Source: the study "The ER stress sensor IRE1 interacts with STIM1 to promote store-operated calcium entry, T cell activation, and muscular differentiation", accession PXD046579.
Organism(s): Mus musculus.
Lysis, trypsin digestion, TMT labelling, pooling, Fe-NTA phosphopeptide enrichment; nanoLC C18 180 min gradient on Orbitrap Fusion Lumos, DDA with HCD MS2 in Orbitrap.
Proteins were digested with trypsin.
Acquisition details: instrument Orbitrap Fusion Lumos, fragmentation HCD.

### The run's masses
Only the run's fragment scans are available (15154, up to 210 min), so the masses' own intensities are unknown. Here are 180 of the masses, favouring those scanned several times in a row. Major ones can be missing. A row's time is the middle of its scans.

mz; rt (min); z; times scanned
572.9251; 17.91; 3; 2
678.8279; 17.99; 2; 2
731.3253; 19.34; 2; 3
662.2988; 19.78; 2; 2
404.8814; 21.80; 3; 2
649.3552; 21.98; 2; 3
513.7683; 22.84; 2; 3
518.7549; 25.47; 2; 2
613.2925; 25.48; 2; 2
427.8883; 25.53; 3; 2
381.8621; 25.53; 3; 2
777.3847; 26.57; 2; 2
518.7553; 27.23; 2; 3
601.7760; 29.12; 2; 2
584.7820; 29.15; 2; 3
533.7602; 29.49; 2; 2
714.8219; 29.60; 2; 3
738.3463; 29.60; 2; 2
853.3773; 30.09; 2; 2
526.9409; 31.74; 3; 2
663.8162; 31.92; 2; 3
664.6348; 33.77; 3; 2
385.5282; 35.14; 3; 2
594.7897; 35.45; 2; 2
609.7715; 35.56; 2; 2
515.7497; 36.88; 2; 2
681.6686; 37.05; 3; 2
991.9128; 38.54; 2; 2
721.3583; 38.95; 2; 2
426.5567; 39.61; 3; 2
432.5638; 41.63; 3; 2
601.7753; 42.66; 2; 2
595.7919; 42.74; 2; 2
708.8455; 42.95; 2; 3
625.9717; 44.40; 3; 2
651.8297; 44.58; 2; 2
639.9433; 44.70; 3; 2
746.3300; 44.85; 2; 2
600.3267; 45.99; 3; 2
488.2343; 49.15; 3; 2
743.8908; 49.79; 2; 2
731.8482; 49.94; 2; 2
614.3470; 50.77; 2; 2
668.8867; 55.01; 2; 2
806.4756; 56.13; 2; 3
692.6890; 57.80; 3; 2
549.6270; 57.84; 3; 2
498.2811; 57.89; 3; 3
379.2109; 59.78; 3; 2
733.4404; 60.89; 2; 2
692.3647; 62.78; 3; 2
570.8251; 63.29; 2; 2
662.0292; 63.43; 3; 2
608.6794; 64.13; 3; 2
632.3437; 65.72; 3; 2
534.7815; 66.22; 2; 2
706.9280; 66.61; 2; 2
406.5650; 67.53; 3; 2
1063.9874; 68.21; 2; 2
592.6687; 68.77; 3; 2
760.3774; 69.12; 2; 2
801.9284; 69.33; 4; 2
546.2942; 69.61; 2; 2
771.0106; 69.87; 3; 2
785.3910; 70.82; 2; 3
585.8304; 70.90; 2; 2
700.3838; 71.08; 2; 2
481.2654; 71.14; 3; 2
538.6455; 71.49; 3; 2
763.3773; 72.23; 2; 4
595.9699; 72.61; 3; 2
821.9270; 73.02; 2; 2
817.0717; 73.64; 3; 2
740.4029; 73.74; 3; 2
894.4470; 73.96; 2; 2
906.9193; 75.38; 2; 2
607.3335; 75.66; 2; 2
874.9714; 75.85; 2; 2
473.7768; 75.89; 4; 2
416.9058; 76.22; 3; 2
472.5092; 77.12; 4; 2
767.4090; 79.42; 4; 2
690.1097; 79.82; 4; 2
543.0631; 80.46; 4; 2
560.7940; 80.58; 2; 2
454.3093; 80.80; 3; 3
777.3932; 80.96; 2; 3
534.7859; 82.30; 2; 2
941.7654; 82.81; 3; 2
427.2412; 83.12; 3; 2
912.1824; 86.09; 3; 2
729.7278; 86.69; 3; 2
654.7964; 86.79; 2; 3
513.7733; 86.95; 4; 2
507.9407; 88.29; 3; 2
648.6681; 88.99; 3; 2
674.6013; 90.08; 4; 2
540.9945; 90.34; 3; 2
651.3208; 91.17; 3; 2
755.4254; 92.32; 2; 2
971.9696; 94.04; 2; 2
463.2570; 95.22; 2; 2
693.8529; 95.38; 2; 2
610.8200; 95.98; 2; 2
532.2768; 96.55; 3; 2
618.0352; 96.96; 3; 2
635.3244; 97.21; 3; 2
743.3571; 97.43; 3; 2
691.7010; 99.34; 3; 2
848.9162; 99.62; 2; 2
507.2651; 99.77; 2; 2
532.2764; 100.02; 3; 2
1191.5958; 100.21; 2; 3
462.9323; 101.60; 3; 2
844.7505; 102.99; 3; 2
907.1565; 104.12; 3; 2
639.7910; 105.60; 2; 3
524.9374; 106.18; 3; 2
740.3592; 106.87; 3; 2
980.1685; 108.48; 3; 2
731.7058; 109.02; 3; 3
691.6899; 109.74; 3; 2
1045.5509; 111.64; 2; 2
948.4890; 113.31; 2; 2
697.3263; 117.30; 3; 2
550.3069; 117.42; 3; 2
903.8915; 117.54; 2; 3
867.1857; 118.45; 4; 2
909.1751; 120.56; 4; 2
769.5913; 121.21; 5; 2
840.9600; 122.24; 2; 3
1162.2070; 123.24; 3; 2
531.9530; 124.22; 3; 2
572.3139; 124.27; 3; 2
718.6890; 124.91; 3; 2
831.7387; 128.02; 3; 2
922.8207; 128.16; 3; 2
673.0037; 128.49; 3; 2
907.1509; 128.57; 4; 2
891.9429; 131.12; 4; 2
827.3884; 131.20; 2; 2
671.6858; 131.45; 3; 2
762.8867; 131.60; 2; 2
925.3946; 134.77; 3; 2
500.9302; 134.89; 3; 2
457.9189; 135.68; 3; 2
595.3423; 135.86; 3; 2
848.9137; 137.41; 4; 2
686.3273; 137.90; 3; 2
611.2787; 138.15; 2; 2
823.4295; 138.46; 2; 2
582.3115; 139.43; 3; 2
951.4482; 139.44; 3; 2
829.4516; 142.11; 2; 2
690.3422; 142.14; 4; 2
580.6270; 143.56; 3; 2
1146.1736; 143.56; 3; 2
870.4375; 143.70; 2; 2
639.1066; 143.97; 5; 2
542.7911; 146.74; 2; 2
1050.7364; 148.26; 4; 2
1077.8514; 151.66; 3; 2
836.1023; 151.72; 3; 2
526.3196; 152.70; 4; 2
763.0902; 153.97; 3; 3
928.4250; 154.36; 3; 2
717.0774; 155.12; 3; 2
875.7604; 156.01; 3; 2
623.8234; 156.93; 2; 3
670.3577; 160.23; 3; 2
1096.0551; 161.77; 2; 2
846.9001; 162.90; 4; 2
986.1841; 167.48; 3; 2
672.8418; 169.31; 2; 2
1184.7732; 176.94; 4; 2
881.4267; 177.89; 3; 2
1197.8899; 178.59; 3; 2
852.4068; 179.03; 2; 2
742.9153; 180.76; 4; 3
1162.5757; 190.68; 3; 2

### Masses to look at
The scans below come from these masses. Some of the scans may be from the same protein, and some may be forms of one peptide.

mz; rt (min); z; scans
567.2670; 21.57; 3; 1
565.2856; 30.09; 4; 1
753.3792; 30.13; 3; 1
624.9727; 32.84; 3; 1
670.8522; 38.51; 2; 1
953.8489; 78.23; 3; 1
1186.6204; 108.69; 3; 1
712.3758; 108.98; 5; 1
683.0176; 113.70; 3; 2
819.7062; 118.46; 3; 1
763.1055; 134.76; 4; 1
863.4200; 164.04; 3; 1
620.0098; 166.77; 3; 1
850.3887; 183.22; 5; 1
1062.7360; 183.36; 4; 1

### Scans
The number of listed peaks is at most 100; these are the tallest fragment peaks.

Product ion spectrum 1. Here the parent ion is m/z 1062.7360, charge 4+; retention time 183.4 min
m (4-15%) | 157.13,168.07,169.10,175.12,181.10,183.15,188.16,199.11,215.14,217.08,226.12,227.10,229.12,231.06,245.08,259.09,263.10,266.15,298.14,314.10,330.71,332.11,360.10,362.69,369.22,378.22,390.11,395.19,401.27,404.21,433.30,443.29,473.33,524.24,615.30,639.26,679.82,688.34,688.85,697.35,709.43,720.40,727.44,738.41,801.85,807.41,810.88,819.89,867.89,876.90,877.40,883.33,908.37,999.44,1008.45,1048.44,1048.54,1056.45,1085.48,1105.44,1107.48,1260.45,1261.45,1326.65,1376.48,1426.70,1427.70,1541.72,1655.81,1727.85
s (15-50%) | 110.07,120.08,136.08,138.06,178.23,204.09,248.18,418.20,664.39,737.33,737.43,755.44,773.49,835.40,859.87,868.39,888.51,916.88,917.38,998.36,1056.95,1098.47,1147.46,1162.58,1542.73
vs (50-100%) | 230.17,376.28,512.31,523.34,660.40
Fragment annotation: y2 523.34, whole tag 230.17, y1 376.28, b3-H3PO4 512.31, y3 660.40, b5 835.40, b14^2 M+1 917.38, Imm-F 120.08, y4 773.49, Imm-H 110.07, b17-H3PO4^2 M+1 1056.95, b14^2 916.88, b14-H3PO4^2 M+1 868.39, b11^2 737.33, b5-H3PO4 737.43, y10 M+1 1542.73, Imm-Y 136.08, b18-NH3^2 1147.46, y7 1162.58, y5 888.51, b5^2 418.20, y6 1048.54, b11-H3PO4^2 M+1 688.85, int DT 217.08, y3^2 330.71, b10^2 679.82, b17-H3PO4^2 1056.45, int PPAEED 639.26, int ED 245.08, b11-H3PO4^2 688.34, y9 M+1 1427.70, int DDT-H2O 314.10, b14-H3PO4^2 867.89, int PPAE 395.19, y10 1541.72, int DF 263.10, int DDT 332.11, a5 807.41, int NC(+57.02)D 390.11, b17^2 1105.44, b2 443.29, y9 1426.70, b9^2 615.30, b12^2 801.85, int PQ 226.12, int DED 360.10, int ID 229.12, int PA 169.10, int PPA 266.15, int PAE 298.14, b5-H3PO4^2 369.22, int PPAEE 524.24, int TL 215.14, int DD 231.06, int EE 259.09, b14-NH3^2 908.37
ID: (+229.16)-GRS(+79.97)PQPPAEEDEDDFDDTLVAIDTYNC(+57.02)DLHFK(+229.16)
Match confidence: near certain, 99%
From: Heterogeneous nuclear ribonucleoprotein U-like protein 1 (Hnrnpul1, Q8VDM6)

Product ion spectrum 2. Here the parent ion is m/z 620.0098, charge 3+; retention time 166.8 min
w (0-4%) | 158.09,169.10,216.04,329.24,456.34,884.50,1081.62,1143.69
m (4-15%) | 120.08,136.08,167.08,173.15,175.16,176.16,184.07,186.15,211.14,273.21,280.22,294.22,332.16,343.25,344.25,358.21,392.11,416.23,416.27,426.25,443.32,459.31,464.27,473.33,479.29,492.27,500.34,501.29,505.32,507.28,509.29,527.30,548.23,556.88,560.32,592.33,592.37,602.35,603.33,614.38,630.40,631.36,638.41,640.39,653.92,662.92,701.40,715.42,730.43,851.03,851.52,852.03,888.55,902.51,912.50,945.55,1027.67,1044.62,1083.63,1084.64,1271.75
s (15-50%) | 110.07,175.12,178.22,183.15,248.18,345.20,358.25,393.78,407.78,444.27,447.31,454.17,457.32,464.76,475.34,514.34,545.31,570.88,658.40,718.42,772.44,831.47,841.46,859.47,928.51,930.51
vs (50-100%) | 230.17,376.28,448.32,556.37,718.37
Fragment annotation: whole tag 230.17, y1 376.28, y3 718.37, b3 545.31, y5^2 464.76, b7 859.47, y2 475.34, y5 928.51, b7-H2O 841.46, b1 345.20, b6 772.44, b4 658.40, y4 831.47, b2 444.27, int PIY(+79.97) 454.17, b8 930.51, b5 715.42, b3-H2O 527.30, b8-H2O 912.50, y4^2 416.23, b4-H2O 640.39, a8 902.51, Imm-Y 136.08, a2 416.27, a4 630.40, Imm-Y(ph) 216.04
ID: (+229.16)-DVTIGGSAPIY(+79.97)VK(+229.16)
Match confidence: near certain, 99%
From: Partitioning defective 3 homolog (Pard3, Q99NH2)

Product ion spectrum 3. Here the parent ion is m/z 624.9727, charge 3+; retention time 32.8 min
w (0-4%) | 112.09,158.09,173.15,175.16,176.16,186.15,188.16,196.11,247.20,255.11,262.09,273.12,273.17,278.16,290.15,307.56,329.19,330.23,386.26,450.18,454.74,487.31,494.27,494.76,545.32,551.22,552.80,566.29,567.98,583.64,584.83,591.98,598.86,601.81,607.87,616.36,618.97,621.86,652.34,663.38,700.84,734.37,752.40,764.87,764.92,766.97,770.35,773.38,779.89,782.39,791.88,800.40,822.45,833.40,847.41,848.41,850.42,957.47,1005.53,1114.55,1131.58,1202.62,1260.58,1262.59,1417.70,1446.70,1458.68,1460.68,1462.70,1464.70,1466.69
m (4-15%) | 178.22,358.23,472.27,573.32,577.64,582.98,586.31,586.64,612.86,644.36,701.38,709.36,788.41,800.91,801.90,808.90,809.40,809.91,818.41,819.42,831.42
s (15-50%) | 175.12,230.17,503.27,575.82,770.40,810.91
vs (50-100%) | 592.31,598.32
Fragment annotation: p-H3PO4^3 592.31, y6^2 503.27, y1 175.12, b6-H3PO4 770.40, whole tag 230.17, b11-H3PO4^2 800.91, b3 573.32, b1 358.23, y11-H3PO4^2 709.36, b8-H3PO4^2 612.86, b4 644.36, b2 472.27, b5 701.38, int PK(+229.16)TC(+57.02)D 831.42, a1 330.23, y4 551.22, y6-NH3^2 494.76, y9-H3PO4^2 601.81, a3 545.32, y8-H3PO4 1131.58, p-H2O^3 618.97, y8-H3PO4^2 566.29, y10-H3PO4^2 652.34, y9-H3PO4 1202.62, y11-H3PO4 1417.70, Imm-R-NH3 112.09, b9-H3PO4^2 663.38, y6 1005.53, y6-H2O^2 494.27, a4 616.36, int TC(+57.02) 262.09, y3 450.18, y5^2 454.74, y1-NH3 158.09, y2 290.15, y2-NH3 273.12, int K(+229.16)TC(+57.02)D 734.37
ID: (+229.16)-QNTAGS(+79.97)PK(+229.16)TC(+57.02)DR
Match confidence: near certain, 99%
From: Partitioning defective 3 homolog (Pard3, Q99NH2)

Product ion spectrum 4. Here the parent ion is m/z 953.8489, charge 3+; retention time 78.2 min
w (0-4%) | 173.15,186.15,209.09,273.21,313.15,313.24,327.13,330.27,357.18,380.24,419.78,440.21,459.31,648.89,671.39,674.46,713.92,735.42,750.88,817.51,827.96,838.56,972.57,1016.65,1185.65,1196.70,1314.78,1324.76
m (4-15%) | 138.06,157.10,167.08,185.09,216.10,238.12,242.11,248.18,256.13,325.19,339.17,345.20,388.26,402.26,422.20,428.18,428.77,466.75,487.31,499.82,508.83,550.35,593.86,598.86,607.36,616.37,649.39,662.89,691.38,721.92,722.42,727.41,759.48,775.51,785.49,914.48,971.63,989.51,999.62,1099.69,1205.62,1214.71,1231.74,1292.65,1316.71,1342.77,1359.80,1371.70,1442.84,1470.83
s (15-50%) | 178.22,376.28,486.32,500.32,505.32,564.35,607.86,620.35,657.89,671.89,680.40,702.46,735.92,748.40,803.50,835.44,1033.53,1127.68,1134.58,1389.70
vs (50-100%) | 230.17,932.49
Fragment annotation: y7 932.49, whole tag 230.17, y2 505.32, b6^2 564.35, b9^2 735.92, b8^2 671.89, y1 376.28, b5^2 500.32, b3 803.50, y6 835.44, y12 1389.70, b7^2 607.86, y5 748.40, y9 1134.58, y3 620.35, b2 702.46, b6 1127.68, y8 1033.53, b3^2 402.26, a5 971.63, b5 999.62, b8 1342.77, b1 345.20, a3 775.51, b8-H2O^2 662.89, b9 1470.83, y4 691.38, int PS 185.09, int PS-H2O 167.08, int PSA-H2O 238.12, b7 1214.71, b9-NH3^2 727.41, y7-H2O 914.48, y10 1205.62, b7-H2O^2 598.86, int PSA 256.13, y11 1292.65, int QS 216.10, y2-H2O 487.31, y7^2 466.75, int PSG 242.11, a9 1442.84, b3-H2O 785.49, a6 1099.69, int PVQ 325.19, y12-H2O 1371.70, int PS-CO 157.10, int PSGAD 428.18, int PSAT 357.18, b7-H2O 1196.70, a2 674.46, int K(+229.16)T 459.31, int QPS 313.15, a8 1314.78, b8-H2O 1324.76, b11^2 827.96
ID: (+229.16)-DK(+229.16)TPVQSQQPSATTPSGADEK(+229.16)
Match confidence: near certain, 99%
From: 26S proteasome non-ATPase regulatory subunit 2 (Psmd2, Q8VDM4)

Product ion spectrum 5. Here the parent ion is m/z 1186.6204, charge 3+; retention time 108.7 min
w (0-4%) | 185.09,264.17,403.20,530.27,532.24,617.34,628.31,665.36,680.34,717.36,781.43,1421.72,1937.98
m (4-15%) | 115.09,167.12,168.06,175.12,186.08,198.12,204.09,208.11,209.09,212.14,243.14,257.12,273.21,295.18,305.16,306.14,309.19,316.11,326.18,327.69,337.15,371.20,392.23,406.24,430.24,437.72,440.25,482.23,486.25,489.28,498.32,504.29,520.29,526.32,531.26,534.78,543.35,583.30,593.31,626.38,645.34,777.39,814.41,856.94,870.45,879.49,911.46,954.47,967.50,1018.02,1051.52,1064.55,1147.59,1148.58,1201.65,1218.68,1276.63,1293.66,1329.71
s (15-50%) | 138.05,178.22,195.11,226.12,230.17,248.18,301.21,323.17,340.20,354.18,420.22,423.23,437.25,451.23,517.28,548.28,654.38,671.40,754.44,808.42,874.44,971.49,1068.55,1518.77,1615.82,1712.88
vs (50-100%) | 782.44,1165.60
Fragment annotation: y11 1165.60, b5 782.44, int QPPP 420.22, int PPPQQ 548.28, int QQPP 451.23, int QPP 323.17, b4 654.38, y10 1068.55, int PQ 226.12, y16 1712.88, a5 754.44, y9 971.49, int PP 195.11, int PQQ 354.18, whole tag 230.17, b1 301.21, int PPPPQ 517.28, y14 1518.77, y8 874.44, y15^2 808.42, y15 1615.82, int PP-CO 167.12, b3 526.32, y16^2 856.94, y8^2 437.72, b10 1329.71, y9-NH3 954.47, y11-NH3 1148.58, b6 879.49, y10-NH3 1051.52, y7 777.39, y19^2 1018.02, y12-NH3 1276.63, y1 175.12, y12 1293.66, y3-NH3 326.18, a4 626.38, int PQ-CO 198.12, a1 273.21, y9^2 486.25, y11^2 583.30, y10^2 534.78, b9 1201.65, int PQQQ 482.23, int PPPQQP 645.34, int QQ 257.12, y5 593.31, y11-H2O 1147.59, y4 430.24, a3 498.32, int PS 185.09, y6 680.34, y18 1937.98, y13 1421.72, int PPSYS 532.24
ID: (+229.16)-APQQQPPPQQPPPPQPPPQQPPPPPSYSPAR
Match confidence: near certain, 99%
From: Heterogeneous nuclear ribonucleoprotein U-like protein 1 (Hnrnpul1, Q8VDM6)

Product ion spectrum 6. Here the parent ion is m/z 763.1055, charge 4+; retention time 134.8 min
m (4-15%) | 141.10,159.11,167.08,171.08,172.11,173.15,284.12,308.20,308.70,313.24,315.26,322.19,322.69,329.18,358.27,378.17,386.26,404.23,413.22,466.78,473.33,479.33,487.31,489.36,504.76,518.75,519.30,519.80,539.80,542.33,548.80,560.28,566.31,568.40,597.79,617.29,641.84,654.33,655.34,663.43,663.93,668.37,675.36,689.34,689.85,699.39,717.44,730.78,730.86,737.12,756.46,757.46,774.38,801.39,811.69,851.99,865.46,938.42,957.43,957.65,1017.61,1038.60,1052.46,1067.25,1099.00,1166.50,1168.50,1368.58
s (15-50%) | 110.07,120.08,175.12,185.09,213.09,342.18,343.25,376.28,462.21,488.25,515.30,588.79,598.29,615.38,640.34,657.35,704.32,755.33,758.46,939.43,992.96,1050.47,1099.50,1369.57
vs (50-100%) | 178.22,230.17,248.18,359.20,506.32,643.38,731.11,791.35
Fragment annotation: whole tag 230.17, y3 359.20, y7 791.35, b4-H3PO4 657.35, Imm-F 120.08, y1 175.12, b4 755.33, y6 704.32, y4 488.25, b6^2 462.21, y3-NH3 342.18, b9-H2O^2 588.79, y12 M+1 1369.57, b4-H3PO4^2 329.18, b8-H2O^2 560.28, b9^2 597.79, b3-H3PO4 542.33, b7^2 518.75, y8 938.42, b9-H3PO4^2 548.80, b12-H3PO4^2 699.39, y12 1368.58, int DPA 284.12, b4^2 378.17, b10^2 654.33, y5 617.29, y9 1052.46, b6-H3PO4^2 413.22, y10 1166.50
ID: (+229.16)-RS(+79.97)SDPALTGLSTSVSDNNFSSEEPSR
Match confidence: toss-up, 55%
Could also be: (+229.16)-RSS(+79.97)DPALTGLSTSVSDNNFSSEEPSR (toss-up, 40%)
From: Partitioning defective 3 homolog (Pard3, Q99NH2)

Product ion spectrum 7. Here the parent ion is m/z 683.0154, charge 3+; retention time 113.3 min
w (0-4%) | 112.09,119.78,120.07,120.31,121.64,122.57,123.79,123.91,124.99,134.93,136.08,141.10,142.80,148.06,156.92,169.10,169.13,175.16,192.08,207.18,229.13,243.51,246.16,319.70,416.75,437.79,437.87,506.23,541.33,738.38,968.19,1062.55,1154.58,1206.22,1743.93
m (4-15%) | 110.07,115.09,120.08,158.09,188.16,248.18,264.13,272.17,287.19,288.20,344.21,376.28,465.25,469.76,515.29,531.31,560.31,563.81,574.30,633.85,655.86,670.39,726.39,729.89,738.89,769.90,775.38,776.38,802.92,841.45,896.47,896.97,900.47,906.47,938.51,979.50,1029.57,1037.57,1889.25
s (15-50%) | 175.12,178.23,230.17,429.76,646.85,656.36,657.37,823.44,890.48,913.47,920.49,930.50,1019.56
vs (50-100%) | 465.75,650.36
Fragment annotation: b6^2 465.75, p-H3PO4^3 650.36, whole tag 230.17, y6 657.37, y10-H3PO4 1019.56, y1 175.12, b6-NH3 913.47, y8-H3PO4 823.44, b6 930.50, b10-H3PO4^2 646.85, y9-H3PO4 920.49, b8^2 563.81, b7^2 515.29, b4-NH3 670.39, b7 1029.57, b4^2 344.21, b3 531.31, y7-H3PO4 726.39, Imm-F 120.08, b13-H3PO4^2 802.92, y1-NH3 158.09, b1 287.19, y5 560.31, b12-H3PO4^2 738.89, y2-NH3 229.13, y2 246.16, Imm-R-NH3 112.09
ID: (+229.16)-GPFRQDVPPS(+79.97)PSQVAR
Match confidence: near certain, 99%
From: Partitioning defective 3 homolog (Pard3, Q99NH2)

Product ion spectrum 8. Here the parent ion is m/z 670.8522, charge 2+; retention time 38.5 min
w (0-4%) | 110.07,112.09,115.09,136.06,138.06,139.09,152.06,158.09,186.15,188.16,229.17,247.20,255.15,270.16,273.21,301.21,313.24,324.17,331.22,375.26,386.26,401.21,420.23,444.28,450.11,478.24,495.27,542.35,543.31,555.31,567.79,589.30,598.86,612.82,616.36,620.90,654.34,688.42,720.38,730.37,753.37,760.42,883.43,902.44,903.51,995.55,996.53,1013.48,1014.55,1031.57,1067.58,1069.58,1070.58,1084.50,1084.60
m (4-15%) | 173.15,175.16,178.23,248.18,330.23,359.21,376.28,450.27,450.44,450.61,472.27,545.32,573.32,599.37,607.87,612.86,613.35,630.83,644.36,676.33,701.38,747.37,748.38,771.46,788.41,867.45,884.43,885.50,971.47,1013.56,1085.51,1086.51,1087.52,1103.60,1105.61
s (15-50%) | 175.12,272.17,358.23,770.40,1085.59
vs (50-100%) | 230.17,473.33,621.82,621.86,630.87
Compared with scan 3, the neutral mass is about 532.21 Da lighter. Shared peaks include scan 3's b1, b2, b3, b4 and b5. Moved by the same mass: scan 3's y6 to 473.33 (y2 here).
Fragment annotation: p-H3PO4^2 621.86, y2 473.33, whole tag 230.17, b6-H3PO4 770.40, b1 358.23, b4 644.36, y1 376.28, a1 330.23, b5 701.38, y4-H3PO4 599.37, b3 573.32, b2 472.27, y7-H3PO4 885.50, b7-H3PO4 867.45, y6-H3PO4 771.46, a3 545.32, y3-H3PO4 542.35, a4 616.36, b3-H2O 555.31, a2 444.28
ID: (+229.16)-QNTAGS(+79.97)PK(+229.16)
Match confidence: near certain, 99%
From: Partitioning defective 3 homolog (Pard3, Q99NH2)

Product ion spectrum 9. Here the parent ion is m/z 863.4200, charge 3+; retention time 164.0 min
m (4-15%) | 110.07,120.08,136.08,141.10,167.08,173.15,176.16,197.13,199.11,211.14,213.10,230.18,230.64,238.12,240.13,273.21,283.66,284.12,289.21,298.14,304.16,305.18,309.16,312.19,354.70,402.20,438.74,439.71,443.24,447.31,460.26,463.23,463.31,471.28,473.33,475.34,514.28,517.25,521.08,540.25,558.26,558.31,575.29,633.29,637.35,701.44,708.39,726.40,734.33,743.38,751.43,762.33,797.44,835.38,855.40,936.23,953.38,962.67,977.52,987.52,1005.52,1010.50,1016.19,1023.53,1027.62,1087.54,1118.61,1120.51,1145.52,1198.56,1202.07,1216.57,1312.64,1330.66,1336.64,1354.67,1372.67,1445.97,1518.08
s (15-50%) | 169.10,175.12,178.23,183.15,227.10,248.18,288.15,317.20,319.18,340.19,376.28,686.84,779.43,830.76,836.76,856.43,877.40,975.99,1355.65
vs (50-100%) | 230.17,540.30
Fragment annotation: whole tag 230.17, b4-H3PO4 540.30, b1 317.20, y11^2 686.84, b7-H3PO4 779.43, y1 175.12, y4^2 288.15, p-H3PO4^3 830.76, y11-NH3 1355.65, int PEL 340.19, b7 877.40, y14^2 856.43, y17^2 975.99, y3 460.26, b6-H3PO4 708.39, y3^2 230.64, y12^2 743.38, y4 575.29, b9-H3PO4 1005.52, y11 1372.67, y9-NH3 1145.52, y8^2 517.25, a1 289.21, y2 304.16, y18-H3PO4^2 1010.50, y11-H2O 1354.67, b10-H3PO4 1118.61, int PAA 240.13, b5-H3PO4 637.35, b10-H2O 1198.56, y20-H3PO4^2 1087.54, b3 471.28, y4-NH3 558.26, y3-NH3 443.24, y6^2 402.20, int APE 298.14
ID: (+229.16)-SPGS(+79.97)PAAPELPIETELDDRER
Match confidence: near certain, 99%
From: Partitioning defective 3 homolog (Pard3, Q99NH2)

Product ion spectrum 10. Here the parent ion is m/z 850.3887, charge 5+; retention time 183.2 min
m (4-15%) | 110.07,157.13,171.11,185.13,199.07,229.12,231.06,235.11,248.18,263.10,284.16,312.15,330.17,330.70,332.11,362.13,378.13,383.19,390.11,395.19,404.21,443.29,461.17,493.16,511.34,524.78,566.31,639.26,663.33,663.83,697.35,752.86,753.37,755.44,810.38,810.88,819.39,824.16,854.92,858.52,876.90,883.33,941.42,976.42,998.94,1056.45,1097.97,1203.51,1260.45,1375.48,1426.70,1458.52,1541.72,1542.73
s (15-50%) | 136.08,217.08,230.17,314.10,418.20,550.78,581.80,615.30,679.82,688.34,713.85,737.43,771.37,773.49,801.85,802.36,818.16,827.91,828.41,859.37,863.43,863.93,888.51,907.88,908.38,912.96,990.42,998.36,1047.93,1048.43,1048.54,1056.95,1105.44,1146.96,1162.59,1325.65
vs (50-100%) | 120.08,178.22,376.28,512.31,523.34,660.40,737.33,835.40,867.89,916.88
The same neutral mass as scan 1, in a different charge state and at about the same time. Recurring here: scan 1's y3, y3^2, y4, y5, y6, y7, y9 and y10.
Fragment annotation: y2 523.34, b14^2 916.88, y3 660.40, y1 376.28, b5 835.40, Imm-F 120.08, b3-H3PO4 512.31, b11^2 737.33, b14-H3PO4^2 867.89, whole tag 230.17, y10^2 771.37, y4 773.49, b9^2 615.30, y12^2 M+1 863.93, b10^2 679.82, b13^2 859.37, b18-H2O^2 1146.96, y9^2 713.85, y5 888.51, b5^2 418.20, y7 1162.59, y12^2 863.43, y11^2 M+1 828.41, b16^2 M+1 1048.43, y6 1048.54, y7^2 581.80, b12^2 M+1 802.36, b11-H3PO4^2 688.34, y11^2 827.91, int DT 217.08, b15^2 990.42, b17-H3PO4^2 M+1 1056.95, b17^2 1105.44, b12^2 801.85, b8^2 550.78, b14-H2O^2 M+1 908.38, Imm-Y 136.08, b16^2 1047.93, b5-H3PO4 737.43, y13^2 912.96, int DDT-H2O 314.10, y8 1325.65, b14-H2O^2 907.88, int DDF 378.13, b13-H3PO4^2 M+1 810.88, int DF-CO 235.11, int PPAEED 639.26, b16-H3PO4^2 998.94, b17-H3PO4^2 1056.45, int NC(+57.02)D 390.11, b13-H3PO4^2 810.38, int AI-CO 157.13, y11-NH3^2 819.39, int DF 263.10, y9 1426.70, y8^2 M+1 663.83, int ID 229.12, Imm-H 110.07, y10 M+1 1542.73, int DD 231.06, y8^2 663.33, int DTL 330.17, int DT-H2O 199.07, int VA 171.11, y10 1541.72, b12-H3PO4^2 M+1 753.37, int AI 185.13, int DDT 332.11, int DTL-H2O 312.15, b15-H3PO4^2 941.42, y6^2 524.78, y12-NH3^2 854.92, int PPAE 395.19, b19-H2O^2 1203.51, b9-H3PO4^2 566.31, y3^2 330.70, b12-H3PO4^2 752.86, int DDFD 493.16, b2 443.29
ID: (+229.16)-GRS(+79.97)PQPPAEEDEDDFDDTLVAIDTYNC(+57.02)DLHFK(+229.16)
Match confidence: near certain, 99%
From: Heterogeneous nuclear ribonucleoprotein U-like protein 1 (Hnrnpul1, Q8VDM6)

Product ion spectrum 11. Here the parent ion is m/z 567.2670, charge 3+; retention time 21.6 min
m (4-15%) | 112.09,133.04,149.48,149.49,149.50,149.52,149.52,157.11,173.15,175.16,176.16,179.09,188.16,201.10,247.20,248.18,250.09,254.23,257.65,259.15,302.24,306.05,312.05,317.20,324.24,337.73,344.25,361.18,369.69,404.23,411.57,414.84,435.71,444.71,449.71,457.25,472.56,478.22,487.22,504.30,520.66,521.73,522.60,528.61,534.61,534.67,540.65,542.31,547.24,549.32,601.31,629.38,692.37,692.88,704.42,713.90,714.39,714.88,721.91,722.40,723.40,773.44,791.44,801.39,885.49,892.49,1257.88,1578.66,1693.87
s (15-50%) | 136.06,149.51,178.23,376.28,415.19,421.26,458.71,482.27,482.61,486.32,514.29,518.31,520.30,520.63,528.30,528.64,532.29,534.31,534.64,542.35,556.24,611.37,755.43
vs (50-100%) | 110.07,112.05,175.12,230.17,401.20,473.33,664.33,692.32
Fragment annotation: y2 473.33, b4 692.32, whole tag 230.17, Imm-H 110.07, a4 664.33, b3 532.29, y1 376.28, b5^2 415.19, y3-H2O 542.35, y5 704.42, a3 504.30, b7-H3PO4^2 478.22, b2 404.23, b6-H3PO4^2 449.71, Imm-C(cam) 133.04, p-H3PO4^3 534.61, b8-H3PO4^2 521.73, y6-H3PO4 773.44, b1 317.20, y4-H2O 629.38
ID: (+229.16)-SSQC(+57.02)HS(+79.97)GSSPK(+229.16)
Match confidence: likely, 75%
Could also be: (+229.16)-SSQC(+57.02)HSGSS(+79.97)PK(+229.16) (long shot, 15%)
From: NF-kappa-B-repressing factor (Nkrf, Q8BY02)

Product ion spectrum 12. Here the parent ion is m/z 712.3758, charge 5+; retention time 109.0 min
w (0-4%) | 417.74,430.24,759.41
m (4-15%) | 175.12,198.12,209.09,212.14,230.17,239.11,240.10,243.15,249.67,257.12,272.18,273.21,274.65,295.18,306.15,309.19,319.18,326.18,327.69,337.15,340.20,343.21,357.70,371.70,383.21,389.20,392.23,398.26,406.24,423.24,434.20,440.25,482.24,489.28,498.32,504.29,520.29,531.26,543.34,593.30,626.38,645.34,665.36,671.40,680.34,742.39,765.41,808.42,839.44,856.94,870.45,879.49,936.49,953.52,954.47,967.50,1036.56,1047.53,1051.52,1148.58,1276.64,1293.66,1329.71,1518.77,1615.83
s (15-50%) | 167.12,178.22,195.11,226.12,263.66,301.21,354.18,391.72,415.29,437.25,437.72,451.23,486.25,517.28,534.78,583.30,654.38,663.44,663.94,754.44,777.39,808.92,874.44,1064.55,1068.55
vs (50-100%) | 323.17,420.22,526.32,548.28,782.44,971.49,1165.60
Same neutral mass as scan 5, at another charge and at about the same time. Shared peaks include scan 5's y10^2, y11, y11^2, y12, y14, y15, y15^2 and y16^2.
Fragment annotation: int PPPQQ 548.28, b5 782.44, y11 1165.60, int QPP 323.17, y9 971.49, int QPPP 420.22, b3 526.32, b1 301.21, y8 874.44, int QQPP 451.23, y10 1068.55, b4 654.38, int PPPPQ 517.28, y7 777.39, y8^2 437.72, int PQ 226.12, int PQQ 354.18, y9^2 486.25, a5 754.44, int PP 195.11, y15^2 M+1 808.92, y10^2 534.78, int PP-CO 167.12, y11^2 583.30, y15^2 808.42, whole tag 230.17, int PPPQQP 645.34, y16^2 856.94, a4 626.38, y14 1518.77, int QQ 257.12, a1 273.21, a3 498.32, y7^2 389.20, int PQQQ 482.24, int PQ-CO 198.12, y6 680.34, y9-NH3 954.47, b5-NH3 765.41, y3-NH3 326.18, y10-NH3 1051.52, y12-NH3 1276.64, b10 1329.71, b2 398.26, y11-NH3 1148.58, y12 1293.66, y5 593.30, b6 879.49, y15 1615.83, y3 343.21, y1 175.12, y4 430.24
ID: (+229.16)-APQQQPPPQQPPPPQPPPQQPPPPPSYSPAR
Match confidence: near certain, 99%
From: Heterogeneous nuclear ribonucleoprotein U-like protein 1 (Hnrnpul1, Q8VDM6)

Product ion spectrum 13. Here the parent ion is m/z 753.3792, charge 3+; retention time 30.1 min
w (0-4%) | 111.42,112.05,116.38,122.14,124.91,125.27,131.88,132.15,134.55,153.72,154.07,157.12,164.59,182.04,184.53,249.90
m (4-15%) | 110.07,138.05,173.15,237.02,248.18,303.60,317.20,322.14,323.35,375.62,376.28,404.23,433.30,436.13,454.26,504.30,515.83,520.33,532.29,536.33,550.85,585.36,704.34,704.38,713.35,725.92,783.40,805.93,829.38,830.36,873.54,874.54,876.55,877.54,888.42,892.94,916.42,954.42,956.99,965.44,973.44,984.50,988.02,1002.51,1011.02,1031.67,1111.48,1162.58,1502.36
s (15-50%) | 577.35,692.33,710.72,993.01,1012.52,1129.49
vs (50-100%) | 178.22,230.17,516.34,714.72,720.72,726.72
Fragment annotation: y6^2 516.34, whole tag 230.17, p-H3PO4^3 720.72, b9-H3PO4 1129.49, y4 577.35, b4 692.33, b6 916.42, b5 829.38, b7 973.44, y6 1031.67, b14-H3PO4^2 892.94, y1 376.28, a3 504.30, b3 532.29, Imm-H 110.07, y3 520.33, y2 433.30, y7-H3PO4^2 550.85, b2 404.23, a6 888.42, b1 317.20
ID: (+229.16)-SSQC(+57.02)HSGSS(+79.97)PK(+229.16)GSGK(+229.16)
Match confidence: near certain, 98%
From: NF-kappa-B-repressing factor (Nkrf, Q8BY02)

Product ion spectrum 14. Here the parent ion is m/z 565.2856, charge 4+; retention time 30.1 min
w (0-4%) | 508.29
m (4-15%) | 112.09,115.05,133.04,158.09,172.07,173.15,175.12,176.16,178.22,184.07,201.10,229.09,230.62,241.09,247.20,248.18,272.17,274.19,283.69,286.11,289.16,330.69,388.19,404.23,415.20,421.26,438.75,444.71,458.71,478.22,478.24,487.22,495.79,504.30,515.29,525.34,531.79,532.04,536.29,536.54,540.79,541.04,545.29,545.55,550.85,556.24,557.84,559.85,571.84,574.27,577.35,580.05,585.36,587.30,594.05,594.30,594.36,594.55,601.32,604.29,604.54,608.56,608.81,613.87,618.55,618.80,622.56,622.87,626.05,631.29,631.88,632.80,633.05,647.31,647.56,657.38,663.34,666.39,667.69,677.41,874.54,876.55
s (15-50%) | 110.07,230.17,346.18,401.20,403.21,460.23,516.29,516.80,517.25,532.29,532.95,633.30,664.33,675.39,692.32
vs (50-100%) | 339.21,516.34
The same neutral mass as scan 13, at another charge and at about the same time. The peaks in common include that scan's b2, b3, b4, y4 and y6^2.
Fragment annotation: y6^2 516.34, b4 692.32, whole tag 230.17, Imm-H 110.07, b3 532.29, a4 664.33, y10-H3PO4^2 666.39, y4 577.35, b5^2 415.20, b6^2 458.71, p-H3PO4^4 540.79, a3 504.30, b2 404.23, p-H3PO4^4 M+1 541.04, y9-H3PO4^2 622.87, y7-H3PO4^2 550.85, Imm-C(cam) 133.04, b7-H2O^2 478.22, b7^2 487.22, y8-H3PO4^2 594.36
ID: (+229.16)-SSQC(+57.02)HSGSS(+79.97)PK(+229.16)GSGK(+229.16)
Match confidence: very likely, 90%
Could also be: (+229.16)-SSQC(+57.02)HSGS(+79.97)SPK(+229.16)GSGK(+229.16) (long shot, 10%)
From: NF-kappa-B-repressing factor (Nkrf, Q8BY02)

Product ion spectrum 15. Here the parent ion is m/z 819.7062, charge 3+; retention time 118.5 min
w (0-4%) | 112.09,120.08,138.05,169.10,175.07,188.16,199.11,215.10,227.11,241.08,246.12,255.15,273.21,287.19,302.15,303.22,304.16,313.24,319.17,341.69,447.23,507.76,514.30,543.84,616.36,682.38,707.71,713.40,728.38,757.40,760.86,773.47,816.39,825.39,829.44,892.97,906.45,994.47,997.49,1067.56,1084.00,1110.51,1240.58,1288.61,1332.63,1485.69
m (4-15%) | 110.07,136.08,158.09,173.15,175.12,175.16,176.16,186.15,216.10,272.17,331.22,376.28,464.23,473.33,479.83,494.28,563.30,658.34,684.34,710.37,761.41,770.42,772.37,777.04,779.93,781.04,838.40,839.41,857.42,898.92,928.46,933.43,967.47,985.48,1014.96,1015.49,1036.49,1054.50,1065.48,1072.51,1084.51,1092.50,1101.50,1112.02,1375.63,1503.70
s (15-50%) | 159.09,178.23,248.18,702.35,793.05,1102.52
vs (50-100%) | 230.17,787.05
Fragment annotation: p-H3PO4^3 787.05, whole tag 230.17, y11-NH3 1102.52, y7 702.35, Imm-W 159.09, y7-H2O 684.34, y17-H3PO4^2 933.43, b1 331.22, y1 175.12, b4-H3PO4 710.37, b5-H3PO4 839.41, Imm-Y 136.08, y10-NH3 1015.49, y18-H3PO4^2 1014.96, b3-H3PO4 563.30, y16^2 898.92, y13-NH3 1375.63, b2 494.28, y9-NH3 928.46, b7-H3PO4 1054.50, y1-NH3 158.09, int QS 216.10, b6-H3PO4 967.47, y14-NH3 1503.70, y12-NH3 1288.61, int PA 169.10, Imm-F 120.08, y14^2 760.86, y3-NH3 302.15, Imm-R-NH3 112.09, y15^2 825.39, y4 447.23, b8-H3PO4 1240.58, a1 303.22, y15-H2O^2 816.39, y3 319.17, int SS 175.07, y10-H2O^2 507.76
ID: (+229.16)-TYS(+79.97)FEQSWSSSRPASQSGR
Match confidence: very likely, 95%
From: Partitioning defective 3 homolog (Pard3, Q99NH2)

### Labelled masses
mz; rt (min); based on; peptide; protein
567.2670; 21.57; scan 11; (+229.16)-SSQC(+57.02)HS(+79.97)GSSPK(+229.16) (site uncertain); Nkrf
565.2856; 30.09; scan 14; (+229.16)-SSQC(+57.02)HSGSS(+79.97)PK(+229.16)GSGK(+229.16) (site uncertain); Nkrf
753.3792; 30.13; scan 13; (+229.16)-SSQC(+57.02)HSGSS(+79.97)PK(+229.16)GSGK(+229.16); Nkrf
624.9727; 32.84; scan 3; (+229.16)-QNTAGS(+79.97)PK(+229.16)TC(+57.02)DR; Pard3
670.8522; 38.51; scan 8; (+229.16)-QNTAGS(+79.97)PK(+229.16); Pard3
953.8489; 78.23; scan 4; (+229.16)-DK(+229.16)TPVQSQQPSATTPSGADEK(+229.16); Psmd2
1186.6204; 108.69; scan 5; (+229.16)-APQQQPPPQQPPPPQPPPQQPPPPPSYSPAR; Hnrnpul1
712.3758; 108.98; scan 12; (+229.16)-APQQQPPPQQPPPPQPPPQQPPPPPSYSPAR; Hnrnpul1
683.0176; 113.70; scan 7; (+229.16)-GPFRQDVPPS(+79.97)PSQVAR; Pard3
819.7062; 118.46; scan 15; (+229.16)-TYS(+79.97)FEQSWSSSRPASQSGR; Pard3
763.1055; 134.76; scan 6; (+229.16)-RS(+79.97)SDPALTGLSTSVSDNNFSSEEPSR (site uncertain); Pard3
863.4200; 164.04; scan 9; (+229.16)-SPGS(+79.97)PAAPELPIETELDDRER; Pard3
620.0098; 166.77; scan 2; (+229.16)-DVTIGGSAPIY(+79.97)VK(+229.16); Pard3
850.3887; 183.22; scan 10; (+229.16)-GRS(+79.97)PQPPAEEDEDDFDDTLVAIDTYNC(+57.02)DLHFK(+229.16); Hnrnpul1
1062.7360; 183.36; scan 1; (+229.16)-GRS(+79.97)PQPPAEEDEDDFDDTLVAIDTYNC(+57.02)DLHFK(+229.16); Hnrnpul1

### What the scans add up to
- Scans 1, 5, 10 and 12: 2 peptides of Heterogeneous nuclear ribonucleoprotein U-like protein 1 (Hnrnpul1, Q8VDM6). These scans cover residues 193-224 and 694-724 of its 859 residues.
- Scans 2, 3, 6, 7, 8, 9 and 15: 7 peptides of Partitioning defective 3 homolog (Pard3, Q99NH2). These scans cover residues 142-167, 182-193, 479-491, 692-712, 1170-1188 and 1303-1318 of its 1333 residues.
- Scans 11, 13 and 14: 2 peptides of NF-kappa-B-repressing factor (Nkrf, Q8BY02). These scans cover residues 421-435 of its 690 residues.